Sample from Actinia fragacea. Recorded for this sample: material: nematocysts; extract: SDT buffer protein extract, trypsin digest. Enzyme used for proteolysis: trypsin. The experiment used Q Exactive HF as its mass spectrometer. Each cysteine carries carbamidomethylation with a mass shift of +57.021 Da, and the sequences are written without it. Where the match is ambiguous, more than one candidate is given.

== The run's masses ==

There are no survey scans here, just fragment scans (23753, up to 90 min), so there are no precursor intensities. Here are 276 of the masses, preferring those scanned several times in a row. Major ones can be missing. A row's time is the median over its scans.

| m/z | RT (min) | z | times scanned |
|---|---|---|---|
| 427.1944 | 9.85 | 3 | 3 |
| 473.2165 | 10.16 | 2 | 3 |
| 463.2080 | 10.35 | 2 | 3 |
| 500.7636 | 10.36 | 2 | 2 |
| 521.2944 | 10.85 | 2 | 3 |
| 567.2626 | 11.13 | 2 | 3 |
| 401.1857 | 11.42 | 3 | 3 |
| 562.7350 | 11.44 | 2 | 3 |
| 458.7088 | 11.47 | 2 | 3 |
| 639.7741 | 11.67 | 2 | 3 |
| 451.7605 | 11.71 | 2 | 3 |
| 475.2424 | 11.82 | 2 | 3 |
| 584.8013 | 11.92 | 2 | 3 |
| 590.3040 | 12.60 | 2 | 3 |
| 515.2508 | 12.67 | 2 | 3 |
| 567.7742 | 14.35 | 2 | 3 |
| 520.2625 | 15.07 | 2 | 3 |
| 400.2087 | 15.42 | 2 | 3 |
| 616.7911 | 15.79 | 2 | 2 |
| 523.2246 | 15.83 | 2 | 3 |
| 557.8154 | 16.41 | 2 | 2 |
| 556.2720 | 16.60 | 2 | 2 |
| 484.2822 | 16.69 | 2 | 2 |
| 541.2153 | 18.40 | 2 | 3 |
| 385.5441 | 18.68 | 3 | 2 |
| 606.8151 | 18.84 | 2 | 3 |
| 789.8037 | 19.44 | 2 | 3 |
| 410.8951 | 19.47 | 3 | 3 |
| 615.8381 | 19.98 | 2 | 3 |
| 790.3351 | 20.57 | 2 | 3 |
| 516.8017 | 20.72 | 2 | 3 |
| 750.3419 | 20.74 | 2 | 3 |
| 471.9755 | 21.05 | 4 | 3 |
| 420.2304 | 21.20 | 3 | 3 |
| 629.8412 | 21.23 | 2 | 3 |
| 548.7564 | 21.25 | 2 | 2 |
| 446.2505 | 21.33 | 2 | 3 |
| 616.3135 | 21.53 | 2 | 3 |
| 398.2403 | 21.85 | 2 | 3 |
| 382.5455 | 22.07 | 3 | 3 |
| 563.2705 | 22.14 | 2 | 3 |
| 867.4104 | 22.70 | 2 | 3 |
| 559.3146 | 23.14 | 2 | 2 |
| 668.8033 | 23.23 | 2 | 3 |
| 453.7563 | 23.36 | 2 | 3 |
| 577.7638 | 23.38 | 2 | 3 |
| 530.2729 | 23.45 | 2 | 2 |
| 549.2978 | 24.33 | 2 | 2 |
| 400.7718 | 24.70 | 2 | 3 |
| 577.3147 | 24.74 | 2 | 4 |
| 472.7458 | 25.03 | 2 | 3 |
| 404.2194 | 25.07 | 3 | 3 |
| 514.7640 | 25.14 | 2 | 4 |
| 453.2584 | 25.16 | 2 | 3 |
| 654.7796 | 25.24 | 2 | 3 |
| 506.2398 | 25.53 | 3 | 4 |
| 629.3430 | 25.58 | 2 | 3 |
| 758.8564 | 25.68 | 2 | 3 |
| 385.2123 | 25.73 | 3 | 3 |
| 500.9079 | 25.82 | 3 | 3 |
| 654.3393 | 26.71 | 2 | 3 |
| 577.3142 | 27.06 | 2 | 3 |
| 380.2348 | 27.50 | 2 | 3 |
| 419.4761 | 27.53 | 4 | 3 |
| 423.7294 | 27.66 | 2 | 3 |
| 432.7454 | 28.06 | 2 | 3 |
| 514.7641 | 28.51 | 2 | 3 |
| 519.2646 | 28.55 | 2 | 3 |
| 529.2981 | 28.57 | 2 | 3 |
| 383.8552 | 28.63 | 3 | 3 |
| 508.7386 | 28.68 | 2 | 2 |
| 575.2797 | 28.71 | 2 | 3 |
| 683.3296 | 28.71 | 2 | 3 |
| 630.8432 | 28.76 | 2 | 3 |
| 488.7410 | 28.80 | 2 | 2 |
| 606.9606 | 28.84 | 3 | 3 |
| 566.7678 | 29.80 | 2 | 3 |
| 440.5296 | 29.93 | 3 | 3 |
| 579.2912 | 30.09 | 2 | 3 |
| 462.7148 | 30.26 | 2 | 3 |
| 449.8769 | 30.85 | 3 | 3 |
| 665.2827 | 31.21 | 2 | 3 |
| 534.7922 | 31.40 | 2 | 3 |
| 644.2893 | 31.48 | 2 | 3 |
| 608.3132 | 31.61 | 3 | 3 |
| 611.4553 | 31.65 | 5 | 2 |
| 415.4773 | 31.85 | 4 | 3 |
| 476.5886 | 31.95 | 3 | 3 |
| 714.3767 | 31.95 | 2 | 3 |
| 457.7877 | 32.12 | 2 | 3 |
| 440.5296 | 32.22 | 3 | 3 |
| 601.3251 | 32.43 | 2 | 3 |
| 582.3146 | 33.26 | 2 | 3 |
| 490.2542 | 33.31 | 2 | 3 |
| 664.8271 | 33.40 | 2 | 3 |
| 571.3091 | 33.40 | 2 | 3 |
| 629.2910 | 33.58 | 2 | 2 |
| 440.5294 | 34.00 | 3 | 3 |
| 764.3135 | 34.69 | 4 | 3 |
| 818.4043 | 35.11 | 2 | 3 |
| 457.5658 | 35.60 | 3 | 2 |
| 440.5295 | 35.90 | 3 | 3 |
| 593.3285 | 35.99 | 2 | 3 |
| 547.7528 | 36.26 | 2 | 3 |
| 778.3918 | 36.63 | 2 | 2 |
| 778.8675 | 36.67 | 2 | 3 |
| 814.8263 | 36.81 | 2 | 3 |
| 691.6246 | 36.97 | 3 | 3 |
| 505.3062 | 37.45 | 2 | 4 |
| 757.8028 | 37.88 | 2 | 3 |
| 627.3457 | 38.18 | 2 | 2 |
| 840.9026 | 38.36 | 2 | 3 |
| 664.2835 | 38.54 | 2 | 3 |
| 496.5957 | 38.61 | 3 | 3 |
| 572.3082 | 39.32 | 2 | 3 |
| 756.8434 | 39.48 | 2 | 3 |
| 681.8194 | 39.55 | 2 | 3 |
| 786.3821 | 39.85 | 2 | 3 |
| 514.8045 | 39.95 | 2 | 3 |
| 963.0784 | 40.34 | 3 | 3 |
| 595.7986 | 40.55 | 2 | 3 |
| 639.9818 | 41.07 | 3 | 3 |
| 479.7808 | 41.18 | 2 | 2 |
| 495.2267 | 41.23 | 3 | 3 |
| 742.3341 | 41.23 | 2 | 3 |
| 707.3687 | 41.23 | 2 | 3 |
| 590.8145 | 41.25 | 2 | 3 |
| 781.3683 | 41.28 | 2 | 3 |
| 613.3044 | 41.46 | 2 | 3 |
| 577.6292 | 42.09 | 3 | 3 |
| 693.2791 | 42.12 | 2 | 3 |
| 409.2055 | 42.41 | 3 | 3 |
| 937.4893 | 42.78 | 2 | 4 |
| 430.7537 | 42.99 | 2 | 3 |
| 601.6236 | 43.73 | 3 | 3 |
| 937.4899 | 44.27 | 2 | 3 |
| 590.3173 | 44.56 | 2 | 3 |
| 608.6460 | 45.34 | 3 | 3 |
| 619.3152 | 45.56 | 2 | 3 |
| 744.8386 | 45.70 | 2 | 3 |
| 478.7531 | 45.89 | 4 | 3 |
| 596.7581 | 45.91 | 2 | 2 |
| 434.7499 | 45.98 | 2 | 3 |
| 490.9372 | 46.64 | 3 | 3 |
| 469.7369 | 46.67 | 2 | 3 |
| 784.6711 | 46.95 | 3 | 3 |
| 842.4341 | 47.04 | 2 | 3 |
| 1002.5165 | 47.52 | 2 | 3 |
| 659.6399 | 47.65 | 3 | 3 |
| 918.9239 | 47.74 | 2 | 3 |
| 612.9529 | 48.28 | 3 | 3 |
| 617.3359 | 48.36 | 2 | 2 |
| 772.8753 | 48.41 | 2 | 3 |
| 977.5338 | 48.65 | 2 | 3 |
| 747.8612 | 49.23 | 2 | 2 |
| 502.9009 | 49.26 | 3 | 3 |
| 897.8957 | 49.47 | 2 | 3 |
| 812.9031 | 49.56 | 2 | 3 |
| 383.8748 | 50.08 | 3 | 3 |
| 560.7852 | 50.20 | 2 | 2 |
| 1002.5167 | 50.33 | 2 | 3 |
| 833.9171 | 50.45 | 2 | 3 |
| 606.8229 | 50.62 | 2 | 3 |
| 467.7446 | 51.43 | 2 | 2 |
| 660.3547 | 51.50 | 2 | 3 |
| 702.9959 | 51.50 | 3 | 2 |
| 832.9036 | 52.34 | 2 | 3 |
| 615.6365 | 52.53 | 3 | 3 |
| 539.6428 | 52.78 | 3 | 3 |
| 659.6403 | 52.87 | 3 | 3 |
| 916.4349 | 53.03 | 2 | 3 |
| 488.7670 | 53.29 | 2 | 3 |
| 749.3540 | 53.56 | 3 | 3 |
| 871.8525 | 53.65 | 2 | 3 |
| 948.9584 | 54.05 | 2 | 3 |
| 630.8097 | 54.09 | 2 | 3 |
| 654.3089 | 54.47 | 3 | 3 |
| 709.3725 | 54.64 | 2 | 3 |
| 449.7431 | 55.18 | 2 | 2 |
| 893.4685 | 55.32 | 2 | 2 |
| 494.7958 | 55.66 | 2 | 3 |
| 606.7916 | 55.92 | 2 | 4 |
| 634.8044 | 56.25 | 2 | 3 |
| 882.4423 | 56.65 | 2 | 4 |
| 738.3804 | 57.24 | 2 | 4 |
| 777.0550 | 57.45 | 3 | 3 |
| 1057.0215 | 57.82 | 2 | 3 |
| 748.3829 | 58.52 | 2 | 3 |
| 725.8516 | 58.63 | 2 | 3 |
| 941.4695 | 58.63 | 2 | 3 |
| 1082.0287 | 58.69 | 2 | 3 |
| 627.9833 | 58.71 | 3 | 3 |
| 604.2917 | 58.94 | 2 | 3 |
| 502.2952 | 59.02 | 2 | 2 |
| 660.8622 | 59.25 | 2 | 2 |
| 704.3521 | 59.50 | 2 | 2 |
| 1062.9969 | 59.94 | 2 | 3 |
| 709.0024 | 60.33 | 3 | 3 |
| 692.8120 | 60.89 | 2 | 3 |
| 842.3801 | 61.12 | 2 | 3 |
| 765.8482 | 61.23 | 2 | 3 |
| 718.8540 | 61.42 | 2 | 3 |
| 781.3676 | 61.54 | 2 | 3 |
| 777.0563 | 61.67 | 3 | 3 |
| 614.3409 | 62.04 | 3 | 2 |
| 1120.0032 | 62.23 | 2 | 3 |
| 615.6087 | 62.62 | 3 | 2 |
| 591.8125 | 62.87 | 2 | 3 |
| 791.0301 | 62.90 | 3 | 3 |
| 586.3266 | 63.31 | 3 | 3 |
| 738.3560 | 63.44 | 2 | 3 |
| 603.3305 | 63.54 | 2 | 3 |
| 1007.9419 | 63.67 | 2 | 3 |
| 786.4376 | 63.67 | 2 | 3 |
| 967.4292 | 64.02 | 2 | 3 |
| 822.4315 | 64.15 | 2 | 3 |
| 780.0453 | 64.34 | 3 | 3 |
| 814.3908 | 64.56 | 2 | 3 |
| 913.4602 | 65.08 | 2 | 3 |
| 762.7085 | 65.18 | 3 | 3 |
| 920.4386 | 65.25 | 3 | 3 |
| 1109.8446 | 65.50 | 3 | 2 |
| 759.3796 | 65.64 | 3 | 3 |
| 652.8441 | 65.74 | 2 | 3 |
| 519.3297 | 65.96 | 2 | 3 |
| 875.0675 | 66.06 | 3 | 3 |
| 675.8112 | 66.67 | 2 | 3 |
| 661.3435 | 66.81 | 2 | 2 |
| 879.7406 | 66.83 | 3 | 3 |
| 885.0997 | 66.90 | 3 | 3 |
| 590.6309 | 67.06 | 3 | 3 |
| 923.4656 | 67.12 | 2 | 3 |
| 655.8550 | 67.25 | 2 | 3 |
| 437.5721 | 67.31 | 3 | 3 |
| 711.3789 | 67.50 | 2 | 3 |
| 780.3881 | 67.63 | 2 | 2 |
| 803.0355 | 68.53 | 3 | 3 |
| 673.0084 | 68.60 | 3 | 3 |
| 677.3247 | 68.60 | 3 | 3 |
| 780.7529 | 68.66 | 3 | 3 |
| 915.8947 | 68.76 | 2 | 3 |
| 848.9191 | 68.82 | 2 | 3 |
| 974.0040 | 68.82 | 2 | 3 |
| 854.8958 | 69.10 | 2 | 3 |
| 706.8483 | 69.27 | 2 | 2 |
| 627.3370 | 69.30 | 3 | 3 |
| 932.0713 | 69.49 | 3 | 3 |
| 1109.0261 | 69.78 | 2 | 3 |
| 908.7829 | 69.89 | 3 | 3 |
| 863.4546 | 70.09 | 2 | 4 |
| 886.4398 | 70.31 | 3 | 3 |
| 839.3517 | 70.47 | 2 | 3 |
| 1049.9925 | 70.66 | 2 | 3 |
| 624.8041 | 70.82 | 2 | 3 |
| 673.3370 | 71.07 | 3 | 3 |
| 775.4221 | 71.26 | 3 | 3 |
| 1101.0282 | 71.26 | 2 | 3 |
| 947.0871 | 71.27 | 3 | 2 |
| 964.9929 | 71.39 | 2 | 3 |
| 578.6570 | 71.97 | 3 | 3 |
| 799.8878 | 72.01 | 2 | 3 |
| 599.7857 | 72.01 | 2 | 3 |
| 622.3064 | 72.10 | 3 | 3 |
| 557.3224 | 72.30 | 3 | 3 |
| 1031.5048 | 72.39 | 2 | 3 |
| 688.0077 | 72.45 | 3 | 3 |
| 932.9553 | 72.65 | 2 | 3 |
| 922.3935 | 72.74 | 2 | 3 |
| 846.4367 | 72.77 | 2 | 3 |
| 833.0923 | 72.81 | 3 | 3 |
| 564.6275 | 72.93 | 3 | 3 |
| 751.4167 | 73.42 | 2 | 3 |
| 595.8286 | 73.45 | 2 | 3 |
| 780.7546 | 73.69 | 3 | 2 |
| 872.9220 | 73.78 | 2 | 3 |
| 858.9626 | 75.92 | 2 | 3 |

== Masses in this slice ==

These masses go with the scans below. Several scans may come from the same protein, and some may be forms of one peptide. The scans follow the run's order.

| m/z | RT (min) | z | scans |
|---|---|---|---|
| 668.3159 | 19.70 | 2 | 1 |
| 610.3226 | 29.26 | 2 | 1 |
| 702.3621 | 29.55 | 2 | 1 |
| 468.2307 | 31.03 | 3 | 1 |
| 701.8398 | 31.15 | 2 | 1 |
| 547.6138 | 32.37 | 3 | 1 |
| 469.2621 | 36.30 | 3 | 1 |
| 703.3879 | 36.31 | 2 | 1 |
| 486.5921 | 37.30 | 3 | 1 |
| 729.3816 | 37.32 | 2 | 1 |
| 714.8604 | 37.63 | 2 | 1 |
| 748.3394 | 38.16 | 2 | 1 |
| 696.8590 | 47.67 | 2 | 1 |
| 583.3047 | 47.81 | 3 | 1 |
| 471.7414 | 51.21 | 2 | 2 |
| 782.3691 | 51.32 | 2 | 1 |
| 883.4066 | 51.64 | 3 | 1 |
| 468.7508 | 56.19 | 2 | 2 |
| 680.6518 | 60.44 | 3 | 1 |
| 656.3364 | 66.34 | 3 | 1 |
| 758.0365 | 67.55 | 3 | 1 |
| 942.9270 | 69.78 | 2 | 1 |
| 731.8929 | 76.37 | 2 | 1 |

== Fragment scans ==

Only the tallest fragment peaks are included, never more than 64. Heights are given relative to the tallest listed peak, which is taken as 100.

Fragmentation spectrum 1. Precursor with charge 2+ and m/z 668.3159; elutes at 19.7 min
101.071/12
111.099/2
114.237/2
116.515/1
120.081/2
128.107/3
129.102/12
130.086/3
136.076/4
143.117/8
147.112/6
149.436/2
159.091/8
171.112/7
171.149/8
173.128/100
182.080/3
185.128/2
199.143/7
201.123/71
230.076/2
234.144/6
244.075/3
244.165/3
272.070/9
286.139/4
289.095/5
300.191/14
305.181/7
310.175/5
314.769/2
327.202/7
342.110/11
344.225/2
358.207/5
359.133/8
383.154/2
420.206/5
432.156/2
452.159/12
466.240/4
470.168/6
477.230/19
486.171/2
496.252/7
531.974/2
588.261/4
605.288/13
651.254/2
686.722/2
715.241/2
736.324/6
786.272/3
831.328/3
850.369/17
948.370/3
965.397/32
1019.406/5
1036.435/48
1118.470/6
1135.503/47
Peaks accounted for: 173.128 (a(2)), 201.123 (b(2)), 1036.435 (y(10)), 1135.503 (y(11)), 965.397 (y(9)), 477.230 (y(5)), 850.369 (y(8)), 300.191 (b(3)), 605.288 (y(6)), 129.102 (y(1)-H2O), 101.071 (Q immonium), 143.117 (VA-CO internal), 171.149 (VV-CO internal), 305.181 (y(3)), 199.143 (VV internal), 171.112 (VA internal), 736.324 (y(7)), 147.112 (y(1)), 234.144 (y(2)), 1118.470 (y(11)-NH3), 420.206 (y(4)), 1019.406 (y(10)-NH3), 286.139 (VAD internal), 588.261 (y(6)-NH3), 948.370 (y(9)-NH3), 130.086 (y(1)-NH3), 432.156 (ADNM internal), 230.076 (DN internal)
Best candidate: TVVADNMQGDASK [99%]
From: E3 ubiquitin-protein ligase RNF213-like (LOC116298210, A0A6P8I3M5, Actinia tenebrosa)

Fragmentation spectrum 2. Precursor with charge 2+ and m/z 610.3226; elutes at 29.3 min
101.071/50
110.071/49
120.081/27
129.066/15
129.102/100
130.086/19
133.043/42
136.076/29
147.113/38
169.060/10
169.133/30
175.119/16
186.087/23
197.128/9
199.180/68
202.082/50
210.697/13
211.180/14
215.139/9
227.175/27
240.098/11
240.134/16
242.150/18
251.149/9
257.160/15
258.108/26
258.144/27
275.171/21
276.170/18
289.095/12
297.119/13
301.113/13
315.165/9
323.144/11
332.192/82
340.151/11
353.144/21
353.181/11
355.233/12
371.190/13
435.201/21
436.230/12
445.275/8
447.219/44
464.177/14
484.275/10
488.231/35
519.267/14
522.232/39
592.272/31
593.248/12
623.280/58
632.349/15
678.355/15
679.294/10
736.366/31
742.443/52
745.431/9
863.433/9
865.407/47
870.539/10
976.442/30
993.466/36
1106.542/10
Peaks accounted for: 129.102 (y(1)-H2O), 199.180 (a(2)), 623.280 (y(5)), 101.071 (Q immonium), 865.407 (y(7)), 133.043 (C(cam) immonium), 522.232 (y(4)), 147.113 (y(1)), 993.466 (y(8)), 488.231 (y(8)-H2O++), 736.366 (y(6)), 976.442 (y(8)-NH3), 258.144 (y(2)-NH3), 227.175 (b(2)), 275.171 (y(2)), 435.201 (y(3)), 130.086 (y(1)-NH3), 257.160 (y(2)-H2O), 371.190 (LQE internal), 355.233 (b(3)), 353.181 (LQE-H2O internal), 1106.542 (y(9)), 484.275 (b(4))
Best candidate: ILQEITSCQK [99%]
From: E3 ubiquitin-protein ligase RNF213-like (LOC116298210, A0A6P8I3M5, Actinia tenebrosa)

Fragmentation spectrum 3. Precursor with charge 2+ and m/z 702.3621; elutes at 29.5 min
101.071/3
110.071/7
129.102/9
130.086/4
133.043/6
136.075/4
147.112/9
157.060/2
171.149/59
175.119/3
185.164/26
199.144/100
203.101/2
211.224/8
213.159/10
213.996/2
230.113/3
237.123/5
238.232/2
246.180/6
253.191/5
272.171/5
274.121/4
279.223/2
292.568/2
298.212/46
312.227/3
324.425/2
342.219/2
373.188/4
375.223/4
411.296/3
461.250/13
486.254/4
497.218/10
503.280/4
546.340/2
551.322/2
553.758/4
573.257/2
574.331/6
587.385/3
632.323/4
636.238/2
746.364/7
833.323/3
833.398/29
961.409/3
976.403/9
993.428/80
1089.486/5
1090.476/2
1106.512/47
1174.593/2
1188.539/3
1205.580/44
Peaks accounted for: 199.144 (b(2)), 993.428 (y(8)), 171.149 (a(2)), 1106.512 (y(9)), 298.212 (b(3)), 1205.580 (y(10)), 833.398 (y(7)), 185.164 (VI-CO internal), 213.159 (VI internal), 497.218 (y(8)++), 147.112 (y(1)), 129.102 (y(1)-H2O), 976.403 (y(8)-NH3), 746.364 (y(6)), 133.043 (C(cam) immonium), 246.180 (y(2)), 1089.486 (y(9)-NH3), 553.758 (y(9)++), 375.223 (y(3)), 632.323 (y(5)), 373.188 (VIC internal), 274.121 (IC internal), 503.280 (y(4)), 486.254 (y(4)-NH3), 130.086 (y(1)-NH3), 101.071 (Q immonium), 312.227 (VVI internal), 411.296 (b(4))
Best candidate: VVVICSNEQEVK [99%]
From: E3 ubiquitin-protein ligase RNF213-like (LOC116298210, A0A6P8I3M5, Actinia tenebrosa)

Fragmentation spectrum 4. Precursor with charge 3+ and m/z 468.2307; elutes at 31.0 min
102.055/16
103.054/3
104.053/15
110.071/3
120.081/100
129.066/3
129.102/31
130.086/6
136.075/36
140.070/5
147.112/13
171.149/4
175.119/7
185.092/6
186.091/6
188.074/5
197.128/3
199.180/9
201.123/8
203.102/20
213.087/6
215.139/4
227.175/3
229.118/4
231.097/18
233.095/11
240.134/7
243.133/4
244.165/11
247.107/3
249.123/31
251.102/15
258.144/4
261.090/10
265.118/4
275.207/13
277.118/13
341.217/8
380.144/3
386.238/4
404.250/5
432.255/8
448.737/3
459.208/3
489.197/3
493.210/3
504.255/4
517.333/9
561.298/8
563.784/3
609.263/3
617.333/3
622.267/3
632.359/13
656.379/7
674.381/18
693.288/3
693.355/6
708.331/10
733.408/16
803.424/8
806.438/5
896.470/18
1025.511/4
Peaks accounted for: 120.081 (F immonium), 136.075 (Y immonium), 249.123 (a(2)), 129.102 (y(1)-H2O), 203.102 (ET-CO internal), 896.470 (y(7)), 231.097 (ET internal), 102.055 (E immonium), 733.408 (y(6)), 277.118 (b(2)), 275.207 (y(2)), 147.112 (y(1)), 632.359 (y(5)), 517.333 (y(4)), 201.123 (DL-CO internal), 240.134 (EK-H2O internal), 213.087 (ET-H2O internal), 130.086 (y(1)-NH3), 404.250 (y(3)), 265.118 (YT internal), 386.238 (y(3)-H2O), 229.118 (DL internal), 258.144 (EK internal), 1025.511 (y(8)), 215.139 (LE-CO internal), 243.133 (LE internal), 504.255 (y(8)-H2O++), 489.197 (b(4)-H2O), 448.737 (y(7)++), 459.208 (TDLE internal), 247.107 (YT-H2O internal), 563.784 (y(9)++), 380.144 (YTD internal)
Best candidate: FETEYTDLEKK [99%]
From: Myosin-10-like (LOC116307794, A0A6P8J216, Actinia tenebrosa)

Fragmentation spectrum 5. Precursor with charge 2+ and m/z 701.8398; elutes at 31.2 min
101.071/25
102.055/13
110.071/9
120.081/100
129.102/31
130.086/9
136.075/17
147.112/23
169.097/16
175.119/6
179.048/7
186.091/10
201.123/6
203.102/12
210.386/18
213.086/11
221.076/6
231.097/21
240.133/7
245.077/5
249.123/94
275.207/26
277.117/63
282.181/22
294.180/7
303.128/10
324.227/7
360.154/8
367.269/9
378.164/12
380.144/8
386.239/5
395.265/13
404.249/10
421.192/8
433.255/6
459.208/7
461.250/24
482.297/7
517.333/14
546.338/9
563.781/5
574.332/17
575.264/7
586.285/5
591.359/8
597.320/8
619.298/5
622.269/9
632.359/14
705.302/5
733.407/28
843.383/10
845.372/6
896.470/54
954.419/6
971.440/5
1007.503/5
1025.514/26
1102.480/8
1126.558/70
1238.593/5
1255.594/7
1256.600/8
The same neutral mass as scan 4, at another charge and at about the same time. Shared peaks include that scan's y(2), y(3), y(4), y(5), y(6), y(7), y(8) and y(9)++.
Peaks accounted for: 120.081 (F immonium), 249.123 (a(2)), 1126.558 (y(9)), 277.117 (b(2)), 896.470 (y(7)), 129.102 (y(1)-H2O), 733.407 (y(6)), 275.207 (y(2)), 1025.514 (y(8)), 147.112 (y(1)), 231.097 (ET internal), 136.075 (Y immonium), 517.333 (y(4)), 632.359 (y(5)), 102.055 (E immonium), 378.164 (b(3)), 203.102 (ET-CO internal), 213.086 (ET-H2O internal), 404.249 (y(3)), 130.086 (y(1)-NH3), 380.144 (YTD internal), 360.154 (b(3)-H2O), 1256.600 (y(10) M+1), 1255.594 (y(10)), 459.208 (TDLE internal), 619.298 (y(10)-H2O++), 386.239 (y(3)-H2O), 1007.503 (y(8)-H2O), 563.781 (y(9)++)
Best candidate: FETEYTDLEKK [99%]
From: Myosin-10-like (LOC116307794, A0A6P8J216, Actinia tenebrosa)

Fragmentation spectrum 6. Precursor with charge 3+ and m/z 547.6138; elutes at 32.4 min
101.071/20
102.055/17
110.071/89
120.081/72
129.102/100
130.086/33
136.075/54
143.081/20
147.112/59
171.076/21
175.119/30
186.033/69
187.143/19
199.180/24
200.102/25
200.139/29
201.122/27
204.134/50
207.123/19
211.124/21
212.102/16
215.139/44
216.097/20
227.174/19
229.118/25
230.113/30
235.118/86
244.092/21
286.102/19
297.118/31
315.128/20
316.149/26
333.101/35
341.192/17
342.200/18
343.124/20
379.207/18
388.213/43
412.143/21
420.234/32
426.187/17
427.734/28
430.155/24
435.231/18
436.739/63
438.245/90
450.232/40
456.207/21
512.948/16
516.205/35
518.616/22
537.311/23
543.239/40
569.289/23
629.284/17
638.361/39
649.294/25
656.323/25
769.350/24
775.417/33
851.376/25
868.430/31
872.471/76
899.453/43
Peaks accounted for: 129.102 (y(1)-H2O), 147.112 (y(1)), 899.453 (y(8)), 450.232 (y(8)++), 516.205 (b(5)), 130.086 (y(1)-NH3), 101.071 (Q immonium), 102.055 (E immonium), 629.284 (b(6))
Best candidate: NSDQAILPNNEVAQK [90%]
From: Myosin-10-like (LOC116307794, A0A6P8J216, Actinia tenebrosa)

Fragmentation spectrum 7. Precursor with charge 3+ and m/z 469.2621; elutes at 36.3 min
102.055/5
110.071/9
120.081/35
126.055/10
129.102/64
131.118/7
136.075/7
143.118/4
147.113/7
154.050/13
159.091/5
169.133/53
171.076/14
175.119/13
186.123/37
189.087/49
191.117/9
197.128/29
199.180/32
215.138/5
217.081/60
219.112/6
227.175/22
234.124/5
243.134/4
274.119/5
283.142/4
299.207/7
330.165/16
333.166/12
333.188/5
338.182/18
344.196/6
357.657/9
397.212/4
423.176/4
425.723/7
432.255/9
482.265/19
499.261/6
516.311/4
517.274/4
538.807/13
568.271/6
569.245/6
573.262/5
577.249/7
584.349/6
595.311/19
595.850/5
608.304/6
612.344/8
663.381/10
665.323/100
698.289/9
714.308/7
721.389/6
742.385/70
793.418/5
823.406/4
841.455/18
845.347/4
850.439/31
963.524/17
Peaks accounted for: 665.323 (y(5)), 217.081 (b(2)), 189.087 (a(2)), 850.439 (y(7)), 482.265 (y(8)++), 338.182 (y(2)), 963.524 (y(8)), 330.165 (b(3)), 538.807 (y(9)++), 175.119 (y(1)), 333.166 (y(5)++), 299.207 (LGK internal), 136.075 (Y immonium), 425.723 (y(7)++), 568.271 (y(4)), 102.055 (E immonium), 793.418 (y(6)), 397.212 (y(6)++)
Best candidate: SELLLGKPTEYR [99%]
From: Myosin-10-like (LOC116307794, A0A6P8J216, Actinia tenebrosa)

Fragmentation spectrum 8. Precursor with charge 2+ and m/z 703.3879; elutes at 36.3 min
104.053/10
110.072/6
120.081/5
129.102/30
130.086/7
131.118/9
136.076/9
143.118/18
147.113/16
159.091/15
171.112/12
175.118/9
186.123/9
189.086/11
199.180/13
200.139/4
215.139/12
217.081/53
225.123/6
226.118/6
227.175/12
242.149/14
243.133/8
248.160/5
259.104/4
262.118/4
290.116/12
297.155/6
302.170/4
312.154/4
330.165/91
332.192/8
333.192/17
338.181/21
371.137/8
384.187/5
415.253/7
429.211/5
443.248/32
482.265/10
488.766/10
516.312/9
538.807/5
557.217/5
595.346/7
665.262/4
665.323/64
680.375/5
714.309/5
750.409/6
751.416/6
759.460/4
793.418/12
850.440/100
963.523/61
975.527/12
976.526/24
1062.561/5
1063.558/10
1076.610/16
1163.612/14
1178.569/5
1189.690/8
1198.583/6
The same neutral mass as scan 7, in a different charge state and at about the same time. Shared peaks include that scan's y(1), y(2), y(5), y(6), y(7), y(8), y(8)++ and y(9)++.
Peaks accounted for: 850.440 (y(7)), 330.165 (b(3)), 665.323 (y(5)), 963.523 (y(8)), 217.081 (b(2)), 443.248 (b(4)), 338.181 (y(2)), 1076.610 (y(9)), 199.180 (LL-CO internal), 227.175 (LL internal), 215.139 (EL-CO internal), 793.418 (y(6)), 189.086 (a(2)), 482.265 (y(8)++), 186.123 (GK internal), 175.118 (y(1)), 136.076 (Y immonium), 1189.690 (y(10)), 243.133 (EL internal), 595.346 (y(10)++), 415.253 (a(4)), 225.123 (EL-H2O internal), 538.807 (y(9)++), 302.170 (a(3)), 312.154 (b(3)-H2O)
Best candidate: SELLLGKPTEYR [99%]
From: Myosin-10-like (LOC116307794, A0A6P8J216, Actinia tenebrosa)
Looks chimeric with: GLGNSPQAYALANK/2 at m/z 702.37, with 147.113 (y(1)), 171.112 (b(2)), 332.192 (y(3)), 429.211 (b(5)), 516.312 (y(5)), 750.409 (y(7)), 975.527 (y(9)), 1062.561 (y(10))

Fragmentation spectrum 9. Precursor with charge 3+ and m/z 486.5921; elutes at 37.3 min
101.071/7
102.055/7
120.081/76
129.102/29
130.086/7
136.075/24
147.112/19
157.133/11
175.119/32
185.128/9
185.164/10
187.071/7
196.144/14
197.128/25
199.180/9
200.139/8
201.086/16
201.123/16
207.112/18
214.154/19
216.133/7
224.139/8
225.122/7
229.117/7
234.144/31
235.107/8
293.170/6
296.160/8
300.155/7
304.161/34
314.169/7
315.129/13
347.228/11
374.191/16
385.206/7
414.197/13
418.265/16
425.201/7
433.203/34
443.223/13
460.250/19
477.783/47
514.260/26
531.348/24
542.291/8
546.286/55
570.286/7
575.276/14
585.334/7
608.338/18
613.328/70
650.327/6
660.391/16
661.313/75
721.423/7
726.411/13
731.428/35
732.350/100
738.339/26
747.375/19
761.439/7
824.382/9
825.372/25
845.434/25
Peaks accounted for: 732.350 (y(6)), 661.313 (y(5)), 613.328 (b(6)), 546.286 (y(4)), 304.161 (y(2)), 433.203 (y(3)), 175.119 (y(1)), 514.260 (b(5)), 845.434 (y(7)), 414.197 (QDAV internal), 443.223 (b(4)), 726.411 (b(7)), 315.129 (QDA internal), 200.139 (b(2)), 101.071 (Q immonium), 585.334 (a(6)), 102.055 (E immonium), 300.155 (IAD internal)
Best candidate: AKQDAVIADLEER [99%]
From: Myosin-10-like (LOC116307794, A0A6P8J216, Actinia tenebrosa)

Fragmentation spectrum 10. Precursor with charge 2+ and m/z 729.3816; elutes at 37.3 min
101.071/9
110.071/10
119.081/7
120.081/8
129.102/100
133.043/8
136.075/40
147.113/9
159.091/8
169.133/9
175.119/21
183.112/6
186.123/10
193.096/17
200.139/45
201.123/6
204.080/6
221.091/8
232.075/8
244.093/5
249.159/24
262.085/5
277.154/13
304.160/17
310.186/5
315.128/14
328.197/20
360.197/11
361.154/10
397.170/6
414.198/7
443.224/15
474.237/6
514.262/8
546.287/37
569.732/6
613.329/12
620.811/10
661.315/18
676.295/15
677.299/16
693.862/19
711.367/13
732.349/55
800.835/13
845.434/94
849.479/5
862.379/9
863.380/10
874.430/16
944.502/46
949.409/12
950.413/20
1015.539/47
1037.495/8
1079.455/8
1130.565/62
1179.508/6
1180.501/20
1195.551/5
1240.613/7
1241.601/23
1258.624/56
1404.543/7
Same neutral mass as scan 9, at another charge and at about the same time. The peaks in common include scan 9's b(5), b(6), y(1), y(2), y(4), y(5), y(6) and y(7).
Peaks accounted for: 845.434 (y(7)), 1130.565 (y(10)), 1258.624 (y(11)), 732.349 (y(6)), 1015.539 (y(9)), 944.502 (y(8)), 200.139 (b(2)), 546.287 (y(4)), 1241.601 (y(11)-NH3), 175.119 (y(1)), 328.197 (b(3)), 693.862 (y(12)++), 661.315 (y(5)), 304.160 (y(2)), 443.224 (b(4)), 315.128 (QDA internal), 613.329 (b(6)), 620.811 (y(11)-H2O++), 101.071 (Q immonium), 514.262 (b(5)), 414.198 (QDAV internal), 1240.613 (y(11)-H2O), 183.112 (b(2)-NH3), 244.093 (QD internal), 310.186 (b(3)-H2O)
Best candidate: AKQDAVIADLEER [99%]
From: Myosin-10-like (LOC116307794, A0A6P8J216, Actinia tenebrosa)
Looks chimeric with: YLTESWGSGDQGR/2 at m/z 728.32, with 277.154 (b(2)), 360.197 (y(3)), 676.295 (y(7)), 862.379 (y(8)), 949.409 (y(9))

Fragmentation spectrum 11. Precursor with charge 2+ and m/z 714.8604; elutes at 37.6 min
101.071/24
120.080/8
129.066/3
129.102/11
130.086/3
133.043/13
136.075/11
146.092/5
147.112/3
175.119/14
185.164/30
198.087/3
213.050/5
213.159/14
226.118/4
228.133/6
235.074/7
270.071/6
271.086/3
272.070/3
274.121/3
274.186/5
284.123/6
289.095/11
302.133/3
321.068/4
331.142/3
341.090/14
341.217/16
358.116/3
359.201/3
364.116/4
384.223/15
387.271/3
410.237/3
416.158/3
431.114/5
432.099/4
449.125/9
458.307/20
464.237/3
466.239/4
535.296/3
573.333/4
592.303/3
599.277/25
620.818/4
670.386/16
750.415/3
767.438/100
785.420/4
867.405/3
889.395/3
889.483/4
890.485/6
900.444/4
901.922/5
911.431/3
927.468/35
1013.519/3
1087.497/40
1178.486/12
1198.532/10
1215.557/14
Peaks accounted for: 767.438 (y(7)), 1087.497 (y(9)), 927.468 (y(8)), 185.164 (a(2)), 599.277 (y(10)-H2O++), 101.071 (Q immonium), 458.307 (y(4)), 670.386 (y(6)), 341.217 (b(3)), 384.223 (y(7)++), 1215.557 (y(10)), 175.119 (y(1)), 213.159 (b(2)), 133.043 (C(cam) immonium), 289.095 (QC internal), 1198.532 (y(10)-NH3), 449.125 (QCC internal), 228.133 (VQ internal), 284.123 (PDA internal), 274.186 (y(2)), 321.068 (CC internal), 573.333 (y(5)), 387.271 (y(3)), 464.237 (y(8)++), 750.415 (y(7)-NH3)
Best candidate: LVQCCPPDAIVR via the M+1 peak [99%]
From: E3 ubiquitin-protein ligase RNF213-like (LOC116298210, A0A6P8I3M5, Actinia tenebrosa)

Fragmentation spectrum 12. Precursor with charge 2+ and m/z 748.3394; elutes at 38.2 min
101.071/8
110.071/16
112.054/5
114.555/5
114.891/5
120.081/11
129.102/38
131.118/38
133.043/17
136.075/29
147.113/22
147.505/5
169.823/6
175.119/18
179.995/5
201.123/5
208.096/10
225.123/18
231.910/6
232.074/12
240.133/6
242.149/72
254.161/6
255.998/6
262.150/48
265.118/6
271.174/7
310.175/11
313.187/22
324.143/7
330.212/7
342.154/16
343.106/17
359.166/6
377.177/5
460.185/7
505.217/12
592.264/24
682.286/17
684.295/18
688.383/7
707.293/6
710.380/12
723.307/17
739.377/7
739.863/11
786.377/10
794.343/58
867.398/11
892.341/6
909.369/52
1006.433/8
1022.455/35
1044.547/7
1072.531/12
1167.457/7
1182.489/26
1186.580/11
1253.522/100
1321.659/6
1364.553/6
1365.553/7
Peaks accounted for: 1253.522 (y(11)), 242.149 (b(2)), 794.343 (y(7)), 909.369 (y(8)), 262.150 (y(2)), 1022.455 (y(9)), 1182.489 (y(10)), 592.264 (y(5)), 313.187 (b(3)), 225.123 (b(2)-NH3), 684.295 (b(6)-NH3), 175.119 (y(1)), 682.286 (y(12)-H2O++), 133.043 (C(cam) immonium), 723.307 (y(6)), 232.074 (AC internal), 101.071 (Q immonium), 1365.553 (y(12)-NH3 M+1), 460.185 (ACLD internal), 892.341 (y(8)-NH3), 359.166 (y(3)-H2O), 1364.553 (y(12)-NH3), 377.177 (y(3))
Best candidate: IQACLDAMTNDSR via the M+1 peak [99%]
From: E3 ubiquitin-protein ligase RNF213-like (LOC116298210, A0A6P8I3M5, Actinia tenebrosa)

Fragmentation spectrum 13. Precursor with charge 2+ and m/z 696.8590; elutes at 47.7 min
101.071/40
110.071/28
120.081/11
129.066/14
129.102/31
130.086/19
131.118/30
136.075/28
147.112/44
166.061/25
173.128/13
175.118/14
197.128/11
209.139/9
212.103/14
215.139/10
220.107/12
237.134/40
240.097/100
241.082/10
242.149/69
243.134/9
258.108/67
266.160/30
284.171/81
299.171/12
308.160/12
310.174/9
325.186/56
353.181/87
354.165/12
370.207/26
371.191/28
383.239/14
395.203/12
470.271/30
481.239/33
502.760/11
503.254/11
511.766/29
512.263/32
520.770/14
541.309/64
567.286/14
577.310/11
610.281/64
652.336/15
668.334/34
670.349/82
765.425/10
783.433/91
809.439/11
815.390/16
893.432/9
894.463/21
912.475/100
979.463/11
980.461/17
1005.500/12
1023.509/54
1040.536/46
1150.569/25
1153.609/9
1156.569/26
Peaks accounted for: 240.097 (b(2)), 912.475 (y(8)), 783.433 (y(7)), 353.181 (b(3)), 670.349 (y(6)), 284.171 (y(2)), 242.149 (QI internal), 258.108 (QE internal), 541.309 (y(5)), 610.281 (b(5)), 325.186 (a(3)), 1023.509 (y(9)-NH3), 1040.536 (y(9)), 147.112 (y(1)), 237.134 (VH internal), 101.071 (Q immonium), 481.239 (b(4)), 512.263 (y(9)-H2O++ M+1), 129.102 (y(1)-H2O), 470.271 (y(4)), 266.160 (y(2)-H2O), 511.766 (y(9)-H2O++), 371.191 (IQE internal), 110.071 (H immonium), 370.207 (QIQ internal), 894.463 (y(8)-H2O), 130.086 (y(1)-NH3), 652.336 (y(6)-H2O), 520.770 (y(9)++), 383.239 (y(3)), 212.103 (a(2)), 395.203 (ASVH internal), 577.310 (y(10)++), 215.139 (EL-CO internal), 765.425 (y(7)-H2O), 209.139 (VH-CO internal), 243.134 (EL internal), 1153.609 (y(10))
Best candidate: (pyro)-QQIQELEASVHK [99%]
From: Myosin-10-like (LOC116307794, A0A6P8J216, Actinia tenebrosa)

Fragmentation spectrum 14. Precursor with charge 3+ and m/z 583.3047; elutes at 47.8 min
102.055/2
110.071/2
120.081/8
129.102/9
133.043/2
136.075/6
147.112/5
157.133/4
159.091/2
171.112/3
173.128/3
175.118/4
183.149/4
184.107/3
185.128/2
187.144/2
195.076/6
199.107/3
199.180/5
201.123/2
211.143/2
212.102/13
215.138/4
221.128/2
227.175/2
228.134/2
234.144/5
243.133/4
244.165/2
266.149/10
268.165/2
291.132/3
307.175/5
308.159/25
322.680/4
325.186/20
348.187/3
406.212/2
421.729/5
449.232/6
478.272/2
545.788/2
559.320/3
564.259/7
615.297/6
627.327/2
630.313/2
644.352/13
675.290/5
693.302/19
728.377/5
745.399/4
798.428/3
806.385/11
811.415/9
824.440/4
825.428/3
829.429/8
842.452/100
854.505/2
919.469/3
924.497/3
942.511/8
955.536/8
Peaks accounted for: 693.302 (y(6)), 806.385 (y(7)), 129.102 (y(1)-H2O), 811.415 (b(7)-H2O), 829.429 (b(7)), 942.511 (b(8)), 564.259 (y(5)), 615.297 (b(5)), 449.232 (y(4)), 728.377 (b(6)), 675.290 (y(6)-H2O), 147.112 (y(1)), 234.144 (y(2)), 919.469 (y(8)), 924.497 (b(8)-H2O), 348.187 (y(3)), 406.212 (b(7)-H2O++), 102.055 (E immonium)
Best candidate: KLEEDLTLIEDTNSK [99%]
From: Myosin-10-like (LOC116307794, A0A6P8J216, Actinia tenebrosa)
Looks chimeric with: NPLPTPQMLR/2 at m/z 583.82, with 175.118 (y(1)), 212.102 (b(2)), 325.186 (b(3)), 644.352 (y(5)), 745.399 (y(6)), 842.452 (y(7)), 955.536 (y(8))

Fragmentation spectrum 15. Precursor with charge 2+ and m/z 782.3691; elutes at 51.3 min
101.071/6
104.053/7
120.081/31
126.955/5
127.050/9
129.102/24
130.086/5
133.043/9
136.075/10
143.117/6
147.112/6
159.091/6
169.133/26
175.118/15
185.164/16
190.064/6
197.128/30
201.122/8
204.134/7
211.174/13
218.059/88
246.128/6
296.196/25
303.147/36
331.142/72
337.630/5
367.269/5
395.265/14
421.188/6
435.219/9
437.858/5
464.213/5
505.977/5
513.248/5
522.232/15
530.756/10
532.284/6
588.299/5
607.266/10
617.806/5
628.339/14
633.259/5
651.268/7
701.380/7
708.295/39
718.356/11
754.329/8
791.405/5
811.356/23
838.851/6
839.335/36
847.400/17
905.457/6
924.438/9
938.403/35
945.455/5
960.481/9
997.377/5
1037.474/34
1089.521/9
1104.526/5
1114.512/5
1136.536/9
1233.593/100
Peaks accounted for: 1233.593 (y(12)), 218.059 (b(2)), 331.142 (b(3)), 708.295 (y(7)), 839.335 (y(8)), 303.147 (a(3)), 938.403 (y(9)), 1037.474 (y(10)), 197.128 (PV internal), 169.133 (PV-CO internal), 296.196 (PVV internal), 129.102 (y(1)-H2O), 522.232 (y(5)), 395.265 (PVVV internal), 1136.536 (y(11)), 133.043 (a(1)), 204.134 (y(2)), 104.053 (M immonium), 651.268 (y(6)), 147.112 (y(1)), 190.064 (a(2)), 421.188 (y(4)), 633.259 (y(6)-H2O), 130.086 (y(1)-NH3)
Best candidate: CGIPVVVMGETGCGK [99%]
From: E3 ubiquitin-protein ligase RNF213-like (LOC116298210, A0A6P8I3M5, Actinia tenebrosa)

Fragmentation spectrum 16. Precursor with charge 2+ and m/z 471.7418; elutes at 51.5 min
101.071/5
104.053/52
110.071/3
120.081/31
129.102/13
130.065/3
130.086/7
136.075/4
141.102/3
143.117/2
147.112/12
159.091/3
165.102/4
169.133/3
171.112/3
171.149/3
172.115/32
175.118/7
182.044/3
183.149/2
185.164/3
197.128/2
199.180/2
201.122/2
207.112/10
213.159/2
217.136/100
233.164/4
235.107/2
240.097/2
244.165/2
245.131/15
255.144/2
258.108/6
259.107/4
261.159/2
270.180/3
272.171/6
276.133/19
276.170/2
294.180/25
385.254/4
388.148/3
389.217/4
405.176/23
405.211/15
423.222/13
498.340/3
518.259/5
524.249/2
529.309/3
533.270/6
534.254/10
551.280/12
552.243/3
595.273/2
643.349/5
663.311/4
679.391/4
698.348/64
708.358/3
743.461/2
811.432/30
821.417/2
Peaks accounted for: 217.136 (a(2)), 698.348 (y(5)), 104.053 (M immonium), 120.081 (F immonium), 811.432 (y(6)), 294.180 (y(2)), 405.176 (FQE internal), 276.133 (FQ internal), 245.131 (b(2)), 405.211 (y(3)-H2O), 129.102 (y(1)-H2O), 423.222 (y(3)), 147.112 (y(1)), 551.280 (y(4)), 534.254 (y(4)-NH3), 130.086 (y(1)-NH3), 533.270 (y(4)-H2O), 258.108 (QE internal), 518.259 (LFQE internal), 101.071 (Q immonium), 389.217 (LFQ internal), 233.164 (LF-CO internal), 552.243 (FQEF internal), 276.170 (y(2)-H2O), 261.159 (LF internal), 240.097 (QE-H2O internal)
Best candidate: MLFQEFK [98%]
From: Myosin-10-like (LOC116307794, A0A6P8J216, Actinia tenebrosa)

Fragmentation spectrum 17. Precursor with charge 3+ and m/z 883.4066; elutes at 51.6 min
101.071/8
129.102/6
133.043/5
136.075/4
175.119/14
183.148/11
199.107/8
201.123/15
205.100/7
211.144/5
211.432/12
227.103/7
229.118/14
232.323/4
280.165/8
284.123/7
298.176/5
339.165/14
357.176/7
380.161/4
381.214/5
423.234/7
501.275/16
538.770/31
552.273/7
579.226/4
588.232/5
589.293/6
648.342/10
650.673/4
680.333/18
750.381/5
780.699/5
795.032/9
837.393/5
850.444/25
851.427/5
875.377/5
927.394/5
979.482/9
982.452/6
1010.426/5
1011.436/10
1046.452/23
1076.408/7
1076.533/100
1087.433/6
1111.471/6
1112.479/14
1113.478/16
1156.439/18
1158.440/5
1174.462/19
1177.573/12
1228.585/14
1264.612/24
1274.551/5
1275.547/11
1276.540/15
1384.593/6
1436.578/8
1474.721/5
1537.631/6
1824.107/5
Peaks accounted for: 1076.533 (y(9)), 538.770 (y(9)++), 850.444 (y(7)), 1264.612 (y(11)), 1174.462 (b(10)), 1156.439 (b(10)-H2O), 680.333 (y(5)), 1113.478 (b(20)++), 201.123 (a(2)), 175.119 (y(1)), 339.165 (b(3)-H2O), 229.118 (b(2)), 1177.573 (y(10)), 183.148 (PL-CO internal), 979.482 (y(8)), 101.071 (Q immonium), 199.107 (TP internal), 280.165 (SPL-H2O internal), 284.123 (PEG internal), 423.234 (y(3)), 227.103 (PE internal), 552.273 (y(4)), 357.176 (b(3)), 1384.593 (b(12)), 589.293 (y(10)++), 1087.433 (b(9)), 133.043 (C(cam) immonium), 298.176 (SPL internal), 211.144 (PL internal), 927.394 (b(8)), 579.226 (b(10)-NH3++)
Best candidate: EVQMSSHQCSPLSTPEGIQETFR [99%]
From: E3 ubiquitin-protein ligase RNF213-like (LOC116298210, A0A6P8I3M5, Actinia tenebrosa)

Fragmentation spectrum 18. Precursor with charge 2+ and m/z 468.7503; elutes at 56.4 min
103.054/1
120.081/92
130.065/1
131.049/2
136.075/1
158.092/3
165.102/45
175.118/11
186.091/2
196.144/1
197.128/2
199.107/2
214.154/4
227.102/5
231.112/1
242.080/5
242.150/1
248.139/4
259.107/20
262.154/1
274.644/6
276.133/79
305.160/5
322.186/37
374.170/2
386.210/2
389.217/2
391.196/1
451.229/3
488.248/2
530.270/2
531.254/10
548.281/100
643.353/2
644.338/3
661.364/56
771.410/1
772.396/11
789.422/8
Peaks accounted for: 548.281 (y(4)), 120.081 (F immonium), 276.133 (b(2)), 661.364 (y(5)), 322.186 (y(2)), 259.107 (b(2)-NH3), 772.396 (y(6)-NH3), 175.118 (y(1)), 531.254 (y(4)-NH3), 789.422 (y(6)), 274.644 (y(4)++), 305.160 (y(2)-NH3), 227.102 (PE internal), 248.139 (a(2)), 214.154 (QI-CO internal), 451.229 (y(3)), 644.338 (y(5)-NH3), 158.092 (y(1)-NH3), 389.217 (b(3)), 374.170 (PEF internal), 643.353 (y(5)-H2O), 199.107 (PE-CO internal), 386.210 (y(6)-H2O++), 530.270 (y(4)-H2O), 771.410 (y(6)-H2O), 242.150 (QI internal)
Best candidate: FQIPEFR [99%]
From: Myosin-10-like (LOC116307794, A0A6P8J216, Actinia tenebrosa)

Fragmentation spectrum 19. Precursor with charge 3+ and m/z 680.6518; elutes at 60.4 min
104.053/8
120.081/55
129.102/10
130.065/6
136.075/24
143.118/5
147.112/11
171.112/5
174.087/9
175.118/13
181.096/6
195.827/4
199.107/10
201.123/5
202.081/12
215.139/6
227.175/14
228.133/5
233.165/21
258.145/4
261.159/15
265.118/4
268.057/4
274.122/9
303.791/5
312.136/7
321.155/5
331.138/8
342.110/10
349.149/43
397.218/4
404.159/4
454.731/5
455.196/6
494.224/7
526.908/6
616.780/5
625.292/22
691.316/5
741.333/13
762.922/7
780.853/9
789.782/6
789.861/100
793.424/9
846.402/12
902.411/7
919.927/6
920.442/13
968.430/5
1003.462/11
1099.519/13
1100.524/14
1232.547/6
Peaks accounted for: 789.861 (y(13)++), 120.081 (F immonium), 349.149 (b(3)), 625.292 (y(10)++), 233.165 (FL-CO internal), 261.159 (FL internal), 175.118 (y(1)), 741.333 (y(12)++), 202.081 (b(2)), 846.402 (y(14)++), 199.107 (PT internal), 780.853 (y(13)-H2O++), 174.087 (a(2)), 793.424 (y(6)), 104.053 (M immonium), 331.138 (b(3)-H2O), 1232.547 (y(10)-NH3), 181.096 (PT-H2O internal), 616.780 (y(10)-NH3++), 454.731 (y(7)++), 171.112 (PT-CO internal), 321.155 (a(3)), 397.218 (y(6)++)
Best candidate: NSFLPTMPEDDFESVRR [99%]
From: E3 ubiquitin-protein ligase RNF213-like (LOC116298210, A0A6P8I3M5, Actinia tenebrosa)

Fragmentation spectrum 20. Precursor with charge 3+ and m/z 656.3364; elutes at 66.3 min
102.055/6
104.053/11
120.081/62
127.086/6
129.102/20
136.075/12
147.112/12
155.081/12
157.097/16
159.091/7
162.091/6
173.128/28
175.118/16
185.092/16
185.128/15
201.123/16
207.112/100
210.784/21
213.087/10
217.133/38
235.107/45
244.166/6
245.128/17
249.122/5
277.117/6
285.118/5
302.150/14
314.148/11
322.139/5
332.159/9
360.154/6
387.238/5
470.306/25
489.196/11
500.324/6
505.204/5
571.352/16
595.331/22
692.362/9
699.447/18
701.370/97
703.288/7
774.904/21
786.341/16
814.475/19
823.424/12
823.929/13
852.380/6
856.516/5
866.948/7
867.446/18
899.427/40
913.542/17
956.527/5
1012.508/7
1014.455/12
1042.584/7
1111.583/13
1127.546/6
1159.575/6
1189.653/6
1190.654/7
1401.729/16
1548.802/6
Peaks accounted for: 207.112 (a(2)), 701.370 (y(12)++), 120.081 (F immonium), 235.107 (b(2)), 217.133 (PF-CO internal), 470.306 (y(4)), 595.331 (y(10)++), 774.904 (y(13)++), 814.475 (y(7)), 699.447 (y(6)), 245.128 (PF internal), 913.542 (y(8)), 157.097 (SP-CO internal), 1401.729 (y(12)), 185.092 (SP internal), 175.118 (y(1)), 571.352 (y(5)), 823.929 (y(14)++ M+1), 823.424 (y(14)++), 489.196 (PDFE internal), 314.148 (FSP-H2O internal), 213.087 (PD internal), 332.159 (FSP internal), 692.362 (y(12)-H2O++), 866.948 (y(15)++), 703.288 (PDFEVD internal), 1190.654 (y(10) M+1), 1042.584 (y(9)), 102.055 (E immonium), 360.154 (FPD internal), 1548.802 (y(13)), 277.117 (FE internal), 1189.653 (y(10)), 322.139 (b(3)), 249.122 (FE-CO internal)
Best candidate: SFSPFPDFEVDKTPVVR [99%]
From: E3 ubiquitin-protein ligase RNF213-like (LOC116298210, A0A6P8I3M5, Actinia tenebrosa)
Looks chimeric with: GPFLLEMSTYR/2 at m/z 657.33, with 155.081 (b(2)), 302.150 (b(3)), 786.341 (y(6)), 899.427 (y(7)), 1012.508 (y(8)), 1159.575 (y(9))

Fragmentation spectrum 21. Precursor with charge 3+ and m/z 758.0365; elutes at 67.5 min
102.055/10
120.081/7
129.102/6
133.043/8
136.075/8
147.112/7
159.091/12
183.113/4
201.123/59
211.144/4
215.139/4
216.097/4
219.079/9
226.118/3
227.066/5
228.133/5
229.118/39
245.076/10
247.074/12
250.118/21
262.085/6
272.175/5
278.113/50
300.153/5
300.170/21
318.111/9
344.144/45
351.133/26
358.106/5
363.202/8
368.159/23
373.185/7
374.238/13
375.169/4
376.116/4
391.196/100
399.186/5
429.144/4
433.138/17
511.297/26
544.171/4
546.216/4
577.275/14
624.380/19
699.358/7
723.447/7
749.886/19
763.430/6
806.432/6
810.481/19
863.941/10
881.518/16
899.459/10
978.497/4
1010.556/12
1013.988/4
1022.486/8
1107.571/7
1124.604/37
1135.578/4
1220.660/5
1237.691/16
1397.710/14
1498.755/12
Peaks accounted for: 201.123 (a(2)), 344.144 (b(3)), 229.118 (b(2)), 1124.604 (y(10)), 511.297 (y(4)), 749.886 (y(13)++), 810.481 (y(7)), 624.380 (y(5)), 433.138 (DMAD internal), 881.518 (y(8)), 1237.691 (y(11)), 1397.710 (y(12)), 374.238 (y(3)), 247.074 (DM internal), 1010.556 (y(9)), 1498.755 (y(13)), 102.055 (E immonium), 245.076 (ED internal), 863.941 (y(15)++), 899.459 (y(16)++), 318.111 (DMA internal), 219.079 (DM-CO internal), 1022.486 (y(18)++), 133.043 (C(cam) immonium), 1107.571 (y(10)-NH3), 723.447 (y(6)), 699.358 (y(12)++), 147.112 (y(1)), 806.432 (y(14)++), 129.102 (y(1)-H2O), 262.085 (TC internal), 227.066 (ED-H2O internal), 1220.660 (y(11)-NH3), 358.106 (EDM-H2O internal), 300.153 (ADL internal), 228.133 (LN internal), 1013.988 (y(18)-NH3++), 376.116 (EDM internal), 215.139 (LT internal), 375.169 (LTC internal), 546.216 (b(5))
Best candidate: VEDMADLTCLNEASVLHNLK [99%]
From: Myosin-10-like (LOC116307794, A0A6P8J216, Actinia tenebrosa)

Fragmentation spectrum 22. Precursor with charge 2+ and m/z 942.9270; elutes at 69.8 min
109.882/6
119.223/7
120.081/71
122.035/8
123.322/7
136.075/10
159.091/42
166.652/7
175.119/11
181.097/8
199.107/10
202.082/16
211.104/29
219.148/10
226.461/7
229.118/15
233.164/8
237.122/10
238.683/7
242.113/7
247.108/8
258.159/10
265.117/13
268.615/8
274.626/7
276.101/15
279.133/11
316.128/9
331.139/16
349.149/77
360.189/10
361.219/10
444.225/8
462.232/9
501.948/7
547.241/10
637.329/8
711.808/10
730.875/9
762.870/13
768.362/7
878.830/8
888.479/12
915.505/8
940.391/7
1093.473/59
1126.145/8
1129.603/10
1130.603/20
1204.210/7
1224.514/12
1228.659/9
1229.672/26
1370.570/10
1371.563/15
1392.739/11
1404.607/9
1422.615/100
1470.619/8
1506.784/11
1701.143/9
Peaks accounted for: 1422.615 (y(12)), 349.149 (b(3)), 120.081 (F immonium), 1093.473 (y(9)), 331.139 (b(3)-H2O), 202.082 (b(2)), 1224.514 (y(10)), 175.119 (y(1)), 361.219 (y(3)), 711.808 (y(12)++), 199.107 (PT internal), 547.241 (y(9)++), 1404.607 (y(12)-H2O), 462.232 (b(4)), 637.329 (y(5)), 444.225 (b(4)-H2O), 181.097 (PT-H2O internal), 768.362 (y(13)++)
Best candidate: NSFLPTMPEDDFESVR via the M+1 peak [99%]
From: E3 ubiquitin-protein ligase RNF213-like (LOC116298210, A0A6P8I3M5, Actinia tenebrosa)

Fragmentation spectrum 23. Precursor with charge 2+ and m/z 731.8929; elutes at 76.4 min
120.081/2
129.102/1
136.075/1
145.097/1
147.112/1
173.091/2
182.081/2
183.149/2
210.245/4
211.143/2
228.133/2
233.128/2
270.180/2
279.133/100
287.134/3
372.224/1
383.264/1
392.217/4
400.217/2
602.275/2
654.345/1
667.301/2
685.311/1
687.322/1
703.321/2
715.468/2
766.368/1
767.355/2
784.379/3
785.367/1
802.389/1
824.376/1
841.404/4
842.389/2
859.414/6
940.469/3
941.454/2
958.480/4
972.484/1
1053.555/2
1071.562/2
Peaks accounted for: 279.133 (y(2)), 859.414 (b(9)), 958.480 (b(10)), 841.404 (b(9)-H2O), 392.217 (y(3)), 287.134 (b(3)), 784.379 (b(8)-H2O), 940.469 (b(10)-H2O), 842.389 (b(9)-NH3), 270.180 (GVL internal), 1071.562 (b(11)), 703.321 (b(7)), 1053.555 (b(11)-H2O), 941.454 (b(10)-NH3), 211.143 (LP internal), 182.081 (y(1)), 228.133 (NL internal), 173.091 (b(2)), 400.217 (b(4)), 183.149 (LP-CO internal), 602.275 (b(6)), 802.389 (b(8)), 136.075 (Y immonium), 372.224 (a(4)), 785.367 (b(8)-NH3), 145.097 (a(2)), 383.264 (GVLL internal), 685.311 (b(7)-H2O)
Best candidate: TANLSDTVGVLLPY [99%]
From: E3 ubiquitin-protein ligase RNF213-like (LOC116298210, A0A6P8I3M5, Actinia tenebrosa)

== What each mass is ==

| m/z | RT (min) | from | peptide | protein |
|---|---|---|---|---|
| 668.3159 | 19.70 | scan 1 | TVVADNMQGDASK | E3 ubiquitin-protein ligase RNF213-like (A0A6P8I3M5) |
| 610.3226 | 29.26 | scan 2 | ILQEITSCQK | E3 ubiquitin-protein ligase RNF213-like (A0A6P8I3M5) |
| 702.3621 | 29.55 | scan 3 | VVVICSNEQEVK | E3 ubiquitin-protein ligase RNF213-like (A0A6P8I3M5) |
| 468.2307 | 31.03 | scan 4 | FETEYTDLEKK | Myosin-10-like (A0A6P8J216) |
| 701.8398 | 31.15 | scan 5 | FETEYTDLEKK | Myosin-10-like (A0A6P8J216) |
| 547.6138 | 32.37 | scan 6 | NSDQAILPNNEVAQK | Myosin-10-like (A0A6P8J216) |
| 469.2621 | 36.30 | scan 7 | SELLLGKPTEYR | Myosin-10-like (A0A6P8J216) |
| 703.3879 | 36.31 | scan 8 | SELLLGKPTEYR | Myosin-10-like (A0A6P8J216) |
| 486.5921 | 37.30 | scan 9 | AKQDAVIADLEER | Myosin-10-like (A0A6P8J216) |
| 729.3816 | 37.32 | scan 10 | AKQDAVIADLEER | Myosin-10-like (A0A6P8J216) |
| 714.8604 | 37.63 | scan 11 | LVQCCPPDAIVR via the M+1 peak | E3 ubiquitin-protein ligase RNF213-like (A0A6P8I3M5) |
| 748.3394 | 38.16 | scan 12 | IQACLDAMTNDSR via the M+1 peak | E3 ubiquitin-protein ligase RNF213-like (A0A6P8I3M5) |
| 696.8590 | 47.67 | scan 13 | (pyro)-QQIQELEASVHK | Myosin-10-like (A0A6P8J216) |
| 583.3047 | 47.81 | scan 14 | KLEEDLTLIEDTNSK | Myosin-10-like (A0A6P8J216) |
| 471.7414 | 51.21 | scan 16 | MLFQEFK | Myosin-10-like (A0A6P8J216) |
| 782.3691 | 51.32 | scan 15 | CGIPVVVMGETGCGK | E3 ubiquitin-protein ligase RNF213-like (A0A6P8I3M5) |
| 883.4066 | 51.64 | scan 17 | EVQMSSHQCSPLSTPEGIQETFR | E3 ubiquitin-protein ligase RNF213-like (A0A6P8I3M5) |
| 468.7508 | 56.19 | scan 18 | FQIPEFR | Myosin-10-like (A0A6P8J216) |
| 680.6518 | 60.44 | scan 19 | NSFLPTMPEDDFESVRR | E3 ubiquitin-protein ligase RNF213-like (A0A6P8I3M5) |
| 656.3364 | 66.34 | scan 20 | SFSPFPDFEVDKTPVVR | E3 ubiquitin-protein ligase RNF213-like (A0A6P8I3M5) |
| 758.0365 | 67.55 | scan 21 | VEDMADLTCLNEASVLHNLK | Myosin-10-like (A0A6P8J216) |
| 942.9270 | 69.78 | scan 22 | NSFLPTMPEDDFESVR via the M+1 peak | E3 ubiquitin-protein ligase RNF213-like (A0A6P8I3M5) |
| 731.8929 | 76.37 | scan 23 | TANLSDTVGVLLPY | E3 ubiquitin-protein ligase RNF213-like (A0A6P8I3M5) |

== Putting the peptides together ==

- Scans 1, 2, 3, 11, 12, 15, 17, 19, 20, 22 and 23: 11 peptides of E3 ubiquitin-protein ligase RNF213-like (LOC116298210, A0A6P8I3M5, Actinia tenebrosa). These scans cover residues 312-323, 438-451, 811-825, 1251-1260, 1310-1322, 1331-1353, 1850-1861, 2600-2616, 2968-2984 and 3189-3201 of its 3706 residues.
- Scans 4, 5, 6, 7, 8, 9, 10, 13, 14, 16, 18 and 21: 9 peptides of Myosin-10-like (LOC116307794, A0A6P8J216, Actinia tenebrosa). These scans cover residues 80-99, 294-305, 363-377, 557-563, 707-713, 859-869, 970-984, 1018-1030 and 1064-1075 of its 1961 residues.